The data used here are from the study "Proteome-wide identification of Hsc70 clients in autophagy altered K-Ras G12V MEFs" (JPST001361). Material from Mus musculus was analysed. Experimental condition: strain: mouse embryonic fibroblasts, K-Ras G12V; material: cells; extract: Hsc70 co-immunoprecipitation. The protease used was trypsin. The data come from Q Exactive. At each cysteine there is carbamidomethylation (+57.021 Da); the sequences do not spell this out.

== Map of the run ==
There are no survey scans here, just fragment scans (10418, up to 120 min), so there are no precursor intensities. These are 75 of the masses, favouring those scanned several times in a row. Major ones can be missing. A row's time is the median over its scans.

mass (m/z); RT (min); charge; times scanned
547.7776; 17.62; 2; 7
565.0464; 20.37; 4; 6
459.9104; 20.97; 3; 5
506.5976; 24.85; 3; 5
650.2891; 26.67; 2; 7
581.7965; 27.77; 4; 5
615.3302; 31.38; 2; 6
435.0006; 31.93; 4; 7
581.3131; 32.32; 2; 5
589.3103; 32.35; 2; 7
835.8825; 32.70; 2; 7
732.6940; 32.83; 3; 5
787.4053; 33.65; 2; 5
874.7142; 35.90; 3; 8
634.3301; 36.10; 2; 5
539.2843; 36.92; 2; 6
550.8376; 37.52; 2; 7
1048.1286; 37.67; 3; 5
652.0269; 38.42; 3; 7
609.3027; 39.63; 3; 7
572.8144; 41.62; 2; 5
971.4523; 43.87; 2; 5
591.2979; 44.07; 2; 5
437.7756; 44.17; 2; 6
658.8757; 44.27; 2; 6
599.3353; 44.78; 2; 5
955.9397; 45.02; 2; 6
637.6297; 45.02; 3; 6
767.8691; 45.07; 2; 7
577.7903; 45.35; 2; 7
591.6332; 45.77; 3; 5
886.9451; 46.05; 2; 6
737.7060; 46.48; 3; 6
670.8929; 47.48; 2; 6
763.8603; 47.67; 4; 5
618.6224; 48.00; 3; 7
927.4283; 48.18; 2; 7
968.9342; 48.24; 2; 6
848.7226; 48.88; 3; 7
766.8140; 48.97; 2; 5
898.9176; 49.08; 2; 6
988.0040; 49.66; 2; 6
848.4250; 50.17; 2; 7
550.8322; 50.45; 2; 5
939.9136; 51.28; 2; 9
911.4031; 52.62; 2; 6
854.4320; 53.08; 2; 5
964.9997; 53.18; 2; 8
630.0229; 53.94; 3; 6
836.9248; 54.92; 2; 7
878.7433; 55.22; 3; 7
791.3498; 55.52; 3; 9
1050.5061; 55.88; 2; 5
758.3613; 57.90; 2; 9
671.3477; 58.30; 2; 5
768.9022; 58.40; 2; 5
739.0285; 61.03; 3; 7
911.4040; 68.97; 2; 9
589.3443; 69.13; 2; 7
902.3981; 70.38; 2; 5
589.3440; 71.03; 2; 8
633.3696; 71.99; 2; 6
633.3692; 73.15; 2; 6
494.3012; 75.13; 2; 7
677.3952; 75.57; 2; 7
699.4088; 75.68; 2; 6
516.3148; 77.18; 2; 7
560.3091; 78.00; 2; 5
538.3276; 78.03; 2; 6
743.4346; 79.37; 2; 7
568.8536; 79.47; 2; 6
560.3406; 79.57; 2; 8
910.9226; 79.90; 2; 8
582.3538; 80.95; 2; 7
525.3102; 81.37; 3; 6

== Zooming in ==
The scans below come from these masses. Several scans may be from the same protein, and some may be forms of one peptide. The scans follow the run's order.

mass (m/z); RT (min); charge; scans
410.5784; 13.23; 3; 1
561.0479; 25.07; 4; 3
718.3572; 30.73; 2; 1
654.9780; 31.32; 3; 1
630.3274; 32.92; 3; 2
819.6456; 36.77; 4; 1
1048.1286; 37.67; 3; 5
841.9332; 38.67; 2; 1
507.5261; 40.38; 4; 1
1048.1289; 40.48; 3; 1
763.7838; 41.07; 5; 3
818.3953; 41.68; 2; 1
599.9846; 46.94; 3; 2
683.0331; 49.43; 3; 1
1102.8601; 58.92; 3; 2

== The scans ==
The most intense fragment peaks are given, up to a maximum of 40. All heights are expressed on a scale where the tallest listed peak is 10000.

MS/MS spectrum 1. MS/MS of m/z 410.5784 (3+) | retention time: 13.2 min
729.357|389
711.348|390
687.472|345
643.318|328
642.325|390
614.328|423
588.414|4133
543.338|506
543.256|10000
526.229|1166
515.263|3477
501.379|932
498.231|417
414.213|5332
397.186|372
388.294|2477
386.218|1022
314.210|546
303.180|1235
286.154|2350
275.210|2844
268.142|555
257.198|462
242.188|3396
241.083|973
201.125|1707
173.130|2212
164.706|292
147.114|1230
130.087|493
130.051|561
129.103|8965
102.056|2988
Fragment annotation: {"y1": 147.114, "y2": 275.210, "y3": 388.294, "y4": 501.379, "y5": 588.414, "b2": 286.154, "b3": 414.213, "b4": 543.256, "b5": 642.325, "b6": 729.357, "y1-H2O": 129.103, "y1-NH3": 130.087, "y2-H2O": 257.198, "b2-H2O": 268.142, "b3-NH3": 397.186, "b4-NH3": 526.229, "b6-H2O": 711.348, "a3": 386.218, "a4": 515.263, "a5": 614.328, "int SI-CO": 173.130, "int SI": 201.125, "int LK": 242.188, "int SIL": 314.210, "imm E": 102.056}
What it could be:
1) REQEVSILKK: 99%

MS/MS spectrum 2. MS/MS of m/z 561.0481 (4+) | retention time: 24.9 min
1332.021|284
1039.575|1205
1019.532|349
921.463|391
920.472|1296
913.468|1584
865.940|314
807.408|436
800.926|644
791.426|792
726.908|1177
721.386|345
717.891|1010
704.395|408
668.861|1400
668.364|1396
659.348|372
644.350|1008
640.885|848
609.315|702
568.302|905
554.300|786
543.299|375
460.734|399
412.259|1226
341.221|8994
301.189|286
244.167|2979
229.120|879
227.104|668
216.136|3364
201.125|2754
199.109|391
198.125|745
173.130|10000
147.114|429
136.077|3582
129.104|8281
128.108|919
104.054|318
Fragment annotation: {"y1": 147.114, "y2": 244.167, "y3": 341.221, "y4": 412.259, "y5": 543.299, "y6": 644.350, "y7": 807.408, "y13^2": 721.386, "y17^2": 913.468, "y17^3": 609.315, "b2": 201.125, "b13^2": 668.364, "b14^2": 717.891, "y1-H2O": 129.104, "y15-H2O^2": 791.426, "b13-H2O^2": 659.348, "a2": 173.130, "int SK-H2O": 198.125, "int TP": 199.109, "int SK": 216.136, "int PE": 227.104, "imm M": 104.054, "imm Y": 136.077, "b13^2 isotope": 668.861}
What it could be:
1) SISKPEGTPRGPQVYTMAPPK: 99%

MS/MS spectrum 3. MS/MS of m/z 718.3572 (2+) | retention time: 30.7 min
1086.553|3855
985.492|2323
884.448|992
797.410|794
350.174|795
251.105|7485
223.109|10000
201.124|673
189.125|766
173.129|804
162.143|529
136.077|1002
Fragment annotation: {"y2": 189.125, "y8": 884.448, "y10": 1086.553, "b2": 251.105, "b3": 350.174, "a2": 223.109, "int VT-CO": 173.129, "int VT": 201.124, "imm Y": 136.077}
What it could be:
1) SYVTTSTRTYSLG: 99%

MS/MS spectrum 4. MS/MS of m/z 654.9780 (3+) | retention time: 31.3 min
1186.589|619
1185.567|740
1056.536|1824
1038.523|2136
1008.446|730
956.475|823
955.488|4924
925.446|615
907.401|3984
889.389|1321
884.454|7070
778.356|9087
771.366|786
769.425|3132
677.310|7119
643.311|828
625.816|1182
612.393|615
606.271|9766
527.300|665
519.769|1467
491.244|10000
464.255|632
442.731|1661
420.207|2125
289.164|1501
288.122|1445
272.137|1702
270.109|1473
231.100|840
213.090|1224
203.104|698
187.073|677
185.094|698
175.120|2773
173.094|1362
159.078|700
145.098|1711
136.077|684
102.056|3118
Fragment annotation: {"y1": 175.120, "y2": 289.164, "y3": 420.207, "y4": 491.244, "y5": 606.271, "y6": 677.310, "y7": 778.356, "y8": 907.401, "y9": 1008.446, "b4": 527.300, "b6": 769.425, "b7": 884.454, "b7^2": 442.731, "b8": 955.488, "b9": 1056.536, "y2-NH3": 272.137, "y8-H2O": 889.389, "b9-H2O": 1038.523, "b9-H2O^2": 519.769, "int AT-CO": 145.098, "int DA-CO": 159.078, "int AT": 173.094, "int DA": 187.073, "int TE-CO": 203.104, "int TE-H2O": 213.090, "int TE": 231.100, "int DAT-H2O": 270.109, "int DAT": 288.122, "imm E": 102.056}
What it could be:
1) LQRELEDATETADAMNR: 99%

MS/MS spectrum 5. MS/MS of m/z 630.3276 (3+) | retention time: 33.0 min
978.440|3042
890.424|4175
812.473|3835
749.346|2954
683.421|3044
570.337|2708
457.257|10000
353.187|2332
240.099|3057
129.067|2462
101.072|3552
Fragment annotation: {"y4": 457.257, "y5": 570.337, "y6": 683.421, "y7": 812.473, "b6": 749.346, "b8": 978.440, "imm Q": 101.072}
What it could be:
1) MRYSPNTQVEILPQGR: 90%

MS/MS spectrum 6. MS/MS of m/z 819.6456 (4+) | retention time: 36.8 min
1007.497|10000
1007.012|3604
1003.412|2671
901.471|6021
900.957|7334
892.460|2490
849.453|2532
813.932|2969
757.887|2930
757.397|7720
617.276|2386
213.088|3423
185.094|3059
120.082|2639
Fragment annotation: {"y5": 617.276, "y9": 1003.412, "b15^2": 757.397, "b16^2": 813.932, "b18^2": 900.957, "b20^2": 1007.012, "b4-NH3^2": 185.094, "b18-NH3^2": 892.460, "int PD": 213.088, "imm F": 120.082}
What it could be:
1) ATGRRPPSQSLTSSSLSSPDIFDSPSPEEDK: 60%
2) something unlisted: 40%

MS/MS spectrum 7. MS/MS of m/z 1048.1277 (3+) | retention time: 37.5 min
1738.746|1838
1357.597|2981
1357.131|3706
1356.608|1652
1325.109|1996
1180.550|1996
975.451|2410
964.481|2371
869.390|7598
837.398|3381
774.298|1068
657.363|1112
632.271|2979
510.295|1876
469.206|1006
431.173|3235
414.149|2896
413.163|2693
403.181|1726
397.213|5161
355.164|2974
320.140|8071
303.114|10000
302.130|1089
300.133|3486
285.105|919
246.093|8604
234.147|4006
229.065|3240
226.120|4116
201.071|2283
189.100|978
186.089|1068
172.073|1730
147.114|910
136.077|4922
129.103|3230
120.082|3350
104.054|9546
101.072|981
Fragment annotation: {"y1": 147.114, "y2": 234.147, "y3": 397.213, "y4": 510.295, "y5": 657.363, "y8": 964.481, "y10": 1180.550, "y15^2": 869.390, "y23^2": 1356.608, "b2": 246.093, "b3": 303.114, "b4": 431.173, "y1-H2O": 129.103, "y15-CH4SO^2": 837.398, "b2-NH3": 229.065, "b3-H2O": 285.105, "b4-H2O": 413.163, "b4-NH3": 414.149, "a4": 403.181, "int NG": 172.073, "int GQ": 186.089, "int QP": 226.120, "int NGQ": 300.133, "int PQE": 355.164, "int PQEN": 469.206, "int PQENY": 632.271, "imm Q": 101.072, "imm M": 104.054, "imm F": 120.082, "imm Y": 136.077}
What it could be:
1) MNGQPQENYKNTPPTM(ox)DTDGSYFLYSK: 90%

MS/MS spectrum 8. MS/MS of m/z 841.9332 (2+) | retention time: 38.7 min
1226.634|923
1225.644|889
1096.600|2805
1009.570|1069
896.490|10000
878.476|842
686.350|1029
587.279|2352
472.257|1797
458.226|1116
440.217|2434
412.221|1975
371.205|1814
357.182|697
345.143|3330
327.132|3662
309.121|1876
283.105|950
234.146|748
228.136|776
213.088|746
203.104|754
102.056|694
Fragment annotation: {"y2": 234.146, "y3": 371.205, "y4": 472.257, "y6": 686.350, "y8": 896.490, "y9": 1009.570, "y11": 1225.644, "b3": 345.143, "b4": 458.226, "b5": 587.279, "b10": 1096.600, "y8-H2O": 878.476, "b2-H2O": 213.088, "b3-H2O": 327.132, "b4-H2O": 440.217, "a1": 102.056, "a2": 203.104, "int NL": 228.136}
What it could be:
1) ETNLESLPLVDTHSK: 99%

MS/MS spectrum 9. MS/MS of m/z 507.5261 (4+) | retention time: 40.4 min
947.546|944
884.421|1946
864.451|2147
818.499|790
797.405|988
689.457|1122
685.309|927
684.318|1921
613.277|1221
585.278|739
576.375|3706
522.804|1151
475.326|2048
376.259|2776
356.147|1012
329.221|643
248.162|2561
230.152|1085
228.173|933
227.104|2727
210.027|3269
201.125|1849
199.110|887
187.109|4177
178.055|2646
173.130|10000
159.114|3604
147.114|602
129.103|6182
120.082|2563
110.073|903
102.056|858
Fragment annotation: {"y1": 147.114, "y2": 248.162, "y3": 376.259, "y4": 475.326, "y4^3": 159.114, "y5": 576.375, "y6": 689.457, "y7": 818.499, "y8": 947.546, "y9^2": 522.804, "y15^2": 864.451, "b2": 187.109, "y1-H2O": 129.103, "y2-H2O": 230.152, "int SL-CO": 173.130, "int PE-CO": 199.110, "int SL": 201.125, "int PE": 227.104, "int VK": 228.173, "int TVK": 329.221, "int PEE": 356.147, "imm E": 102.056, "imm H": 110.073, "imm F": 120.082}
What it could be:
1) VSLDVNHFAPEELTVKTK: 99%

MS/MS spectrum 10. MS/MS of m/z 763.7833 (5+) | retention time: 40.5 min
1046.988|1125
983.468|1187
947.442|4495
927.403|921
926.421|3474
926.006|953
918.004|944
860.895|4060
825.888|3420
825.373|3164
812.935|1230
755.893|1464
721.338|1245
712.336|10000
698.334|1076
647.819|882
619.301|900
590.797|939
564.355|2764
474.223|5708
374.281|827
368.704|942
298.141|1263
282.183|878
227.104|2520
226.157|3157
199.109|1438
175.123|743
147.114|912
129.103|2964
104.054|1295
Fragment annotation: {"y1": 147.114, "y7": 721.338, "y9": 947.442, "y9^2": 474.223, "y15^2": 755.893, "y18^2": 926.006, "b7^2": 368.704, "b11^2": 590.797, "b12^2": 619.301, "b13^2": 647.819, "b14^2": 712.336, "b16^2": 825.373, "b17^2": 860.895, "b18^2": 926.421, "b20^2": 1046.988, "b20^3": 698.334, "y1-H2O": 129.103, "int EP-CO": 199.109, "int PK": 226.157, "int EP": 227.104, "int PAL": 282.183, "int PEA": 298.141, "imm M": 104.054}
What it could be:
1) SGRAQVHVSEEGGEPEAMLQVLGPKPALPEGTEDTAK: 90%

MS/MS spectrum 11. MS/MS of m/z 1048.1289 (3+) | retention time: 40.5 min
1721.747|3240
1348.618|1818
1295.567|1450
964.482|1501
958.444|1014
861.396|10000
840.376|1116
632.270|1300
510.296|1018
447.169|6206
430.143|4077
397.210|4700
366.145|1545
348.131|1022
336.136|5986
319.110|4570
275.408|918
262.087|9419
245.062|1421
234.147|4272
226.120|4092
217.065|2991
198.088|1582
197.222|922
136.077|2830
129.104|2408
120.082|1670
Same precursor as scan 7, but 3 min later. A modification may sit on another residue here, which would move the fragments between the two sites. Recurring here: that scan's y2, y3, y4 and y8.
Fragment annotation: {"y2": 234.147, "y3": 397.210, "y4": 510.296, "y8": 964.482, "y15^2": 861.396, "y23^2": 1348.618, "b2": 262.087, "b3": 319.110, "b4": 447.169, "y1-H2O": 129.104, "b2-CH4SO": 198.088, "b2-NH3": 245.062, "b4-NH3": 430.143, "int QP": 226.120, "int PQENY": 632.270, "imm F": 120.082, "imm Y": 136.077}
What it could be:
1) M(ox)NGQPQENYKNTPPTMDTDGSYFLYSK: 90%

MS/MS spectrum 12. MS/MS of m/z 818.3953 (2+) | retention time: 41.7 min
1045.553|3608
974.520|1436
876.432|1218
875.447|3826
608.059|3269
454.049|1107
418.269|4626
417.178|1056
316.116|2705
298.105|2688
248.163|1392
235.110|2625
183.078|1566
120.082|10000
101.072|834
Fragment annotation: {"y2": 248.163, "y4": 418.269, "y8": 875.447, "y9": 974.520, "y10": 1045.553, "b3": 316.116, "b2-H2O": 183.078, "b3-H2O": 298.105, "imm Q": 101.072, "imm F": 120.082}
What it could be:
1) EADFQAVDNEVGLTK: 90%

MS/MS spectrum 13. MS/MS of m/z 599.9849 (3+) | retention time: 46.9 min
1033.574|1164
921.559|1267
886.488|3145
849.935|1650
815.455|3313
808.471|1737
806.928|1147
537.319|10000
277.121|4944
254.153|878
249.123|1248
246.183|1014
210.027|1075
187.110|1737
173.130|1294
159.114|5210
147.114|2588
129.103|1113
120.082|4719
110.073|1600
Against scan 9, the neutral mass is about 229.14 Da lighter. Shared peaks include scan 9's b2 and y1. Moved by the same mass: that scan's y4 to 246.183 (y2 here).
Fragment annotation: {"y1": 147.114, "y2": 246.183, "y7": 815.455, "y8": 886.488, "y9": 1033.574, "y15^2": 849.935, "b2": 187.110, "y1-H2O": 129.103, "a2": 159.114, "imm H": 110.073, "imm F": 120.082}
What it could be:
1) VSLDVNHFAPEELTVK: 90%

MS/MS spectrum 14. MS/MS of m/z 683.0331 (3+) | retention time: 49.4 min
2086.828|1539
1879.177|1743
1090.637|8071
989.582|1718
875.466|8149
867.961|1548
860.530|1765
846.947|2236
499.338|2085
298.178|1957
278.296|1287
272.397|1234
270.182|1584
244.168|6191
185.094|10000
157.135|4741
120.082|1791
Fragment annotation: {"y2": 244.168, "y4": 499.338, "y7": 860.530, "y8": 989.582, "y9": 1090.637, "y15^2": 846.947, "y16^2": 875.466, "b2": 185.094, "b3": 298.178, "a3": 270.182}
What it could be:
1) (ac)-AALGSSSQNVTEYVVRVPK: 90%

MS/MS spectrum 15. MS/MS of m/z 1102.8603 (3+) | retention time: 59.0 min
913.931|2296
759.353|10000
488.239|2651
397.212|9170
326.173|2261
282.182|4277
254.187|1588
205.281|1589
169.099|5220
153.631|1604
Fragment annotation: {"y4": 488.239, "y7": 759.353, "y17^2": 913.931, "b3": 326.173, "b4": 397.212, "int PA": 169.099, "int LPA": 282.182}
What it could be:
1) DLPAIPGVTSPTSDEPPMQASQSQLPSSPEDK: 60%
2) something unlisted: 40%

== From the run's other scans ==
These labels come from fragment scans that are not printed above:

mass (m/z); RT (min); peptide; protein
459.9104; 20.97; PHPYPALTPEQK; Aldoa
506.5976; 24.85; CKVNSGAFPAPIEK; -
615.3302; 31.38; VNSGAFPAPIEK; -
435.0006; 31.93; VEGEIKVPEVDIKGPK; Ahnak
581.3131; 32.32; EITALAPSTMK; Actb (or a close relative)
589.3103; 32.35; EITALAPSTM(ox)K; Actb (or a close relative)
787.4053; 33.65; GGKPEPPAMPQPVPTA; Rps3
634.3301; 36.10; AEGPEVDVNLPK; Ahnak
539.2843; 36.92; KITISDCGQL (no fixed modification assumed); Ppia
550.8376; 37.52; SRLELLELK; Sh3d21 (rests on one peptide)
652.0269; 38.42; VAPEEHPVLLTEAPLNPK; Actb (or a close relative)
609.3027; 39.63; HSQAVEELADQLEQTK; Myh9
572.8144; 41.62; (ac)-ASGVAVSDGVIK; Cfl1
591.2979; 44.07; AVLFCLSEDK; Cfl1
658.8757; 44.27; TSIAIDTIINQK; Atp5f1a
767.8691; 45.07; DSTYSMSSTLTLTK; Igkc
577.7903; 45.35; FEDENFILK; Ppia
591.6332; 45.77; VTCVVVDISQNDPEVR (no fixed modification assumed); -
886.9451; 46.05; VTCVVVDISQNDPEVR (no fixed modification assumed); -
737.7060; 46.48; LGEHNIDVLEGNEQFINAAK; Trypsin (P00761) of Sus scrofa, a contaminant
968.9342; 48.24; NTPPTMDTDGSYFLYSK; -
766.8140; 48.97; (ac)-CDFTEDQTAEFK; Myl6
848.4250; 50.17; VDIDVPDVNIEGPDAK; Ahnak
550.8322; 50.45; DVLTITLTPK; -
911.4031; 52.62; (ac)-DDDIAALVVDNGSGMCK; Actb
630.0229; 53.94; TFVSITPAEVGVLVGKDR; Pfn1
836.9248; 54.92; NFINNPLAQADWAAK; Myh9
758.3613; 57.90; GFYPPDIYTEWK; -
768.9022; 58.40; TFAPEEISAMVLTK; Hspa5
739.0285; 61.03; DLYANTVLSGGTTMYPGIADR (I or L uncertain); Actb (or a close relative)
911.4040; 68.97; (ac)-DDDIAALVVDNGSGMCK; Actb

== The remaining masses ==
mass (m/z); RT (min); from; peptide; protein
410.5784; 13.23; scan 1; REQEVSILKK; Myh9
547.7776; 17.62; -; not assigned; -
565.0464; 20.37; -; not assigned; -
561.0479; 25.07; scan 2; SISKPEGTPRGPQVYTMAPPK; -
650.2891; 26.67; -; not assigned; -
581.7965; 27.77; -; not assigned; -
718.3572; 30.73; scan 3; SYVTTSTRTYSLG; Vim
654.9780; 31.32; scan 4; LQRELEDATETADAMNR; Myh9
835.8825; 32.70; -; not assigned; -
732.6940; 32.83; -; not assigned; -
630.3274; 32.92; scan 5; MRYSPNTQVEILPQGR; Capg
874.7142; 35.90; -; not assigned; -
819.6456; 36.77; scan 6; ATGRRPPSQSLTSSSLSSPDIFDSPSPEEDK (uncertain); Sh3kbp1, if the peptide is right
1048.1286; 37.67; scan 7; MNGQPQENYKNTPPTM(ox)DTDGSYFLYSK; -
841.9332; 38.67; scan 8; ETNLESLPLVDTHSK; Vim
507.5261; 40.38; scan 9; VSLDVNHFAPEELTVKTK; Hspb1
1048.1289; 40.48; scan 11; M(ox)NGQPQENYKNTPPTMDTDGSYFLYSK; -
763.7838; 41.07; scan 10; SGRAQVHVSEEGGEPEAMLQVLGPKPALPEGTEDTAK; Gsn
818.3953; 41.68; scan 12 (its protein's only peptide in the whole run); EADFQAVDNEVGLTK; Slk (rests on one peptide)
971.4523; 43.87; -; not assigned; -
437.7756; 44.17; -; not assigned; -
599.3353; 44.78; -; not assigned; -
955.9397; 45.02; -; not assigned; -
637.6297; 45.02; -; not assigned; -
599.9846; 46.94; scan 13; VSLDVNHFAPEELTVK; Hspb1
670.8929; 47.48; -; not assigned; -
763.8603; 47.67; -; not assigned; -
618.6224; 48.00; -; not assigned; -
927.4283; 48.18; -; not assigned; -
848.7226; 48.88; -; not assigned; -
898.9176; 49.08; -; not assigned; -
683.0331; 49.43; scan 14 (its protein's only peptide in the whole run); (ac)-AALGSSSQNVTEYVVRVPK; Gtf2f1 (rests on one peptide)
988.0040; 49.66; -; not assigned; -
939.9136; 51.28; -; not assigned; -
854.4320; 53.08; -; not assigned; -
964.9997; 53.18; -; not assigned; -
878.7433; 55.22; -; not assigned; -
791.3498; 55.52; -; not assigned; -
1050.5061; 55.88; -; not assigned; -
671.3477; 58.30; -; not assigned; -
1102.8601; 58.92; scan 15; DLPAIPGVTSPTSDEPPMQASQSQLPSSPEDK (uncertain); Eif4ebp1, if the peptide is right
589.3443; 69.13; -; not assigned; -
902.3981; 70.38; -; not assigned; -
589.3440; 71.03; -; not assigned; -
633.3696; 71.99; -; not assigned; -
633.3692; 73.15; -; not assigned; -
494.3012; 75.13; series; probably an ethoxylated polymer, in a series with steps of C2H4O; -
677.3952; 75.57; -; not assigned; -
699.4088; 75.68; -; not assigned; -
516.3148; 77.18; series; probably an ethoxylated polymer, in a series with steps of C2H4O; -
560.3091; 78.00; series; probably an ethoxylated polymer, in a series with steps of C2H4O; -
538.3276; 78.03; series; probably an ethoxylated polymer, in a series with steps of C2H4O; -
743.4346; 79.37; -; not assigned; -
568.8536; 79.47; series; probably an ethoxylated polymer, in a series with steps of C2H4O; -
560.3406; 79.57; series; probably an ethoxylated polymer, in a series with steps of C2H4O; -
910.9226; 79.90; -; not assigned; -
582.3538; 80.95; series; probably an ethoxylated polymer, in a series with steps of C2H4O; -
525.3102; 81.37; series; probably an ethoxylated polymer, in a series with steps of C2H4O; -

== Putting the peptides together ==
- Scans 1 and 4: 2 peptides of Myosin-9 (Myh9, Q8VDD5). These scans cover residues 1165-1174 and 1896-1912 of its 1960 residues.
- Scans 3 and 8: 2 peptides of Vimentin (Vim, P20152). These scans cover residues 29-41 and 425-439 of its 466 residues.
- Scans 9 and 13: 2 peptides of Heat shock protein beta-1 (Hspb1, P14602). These scans cover residues 101-118 of its 209 residues.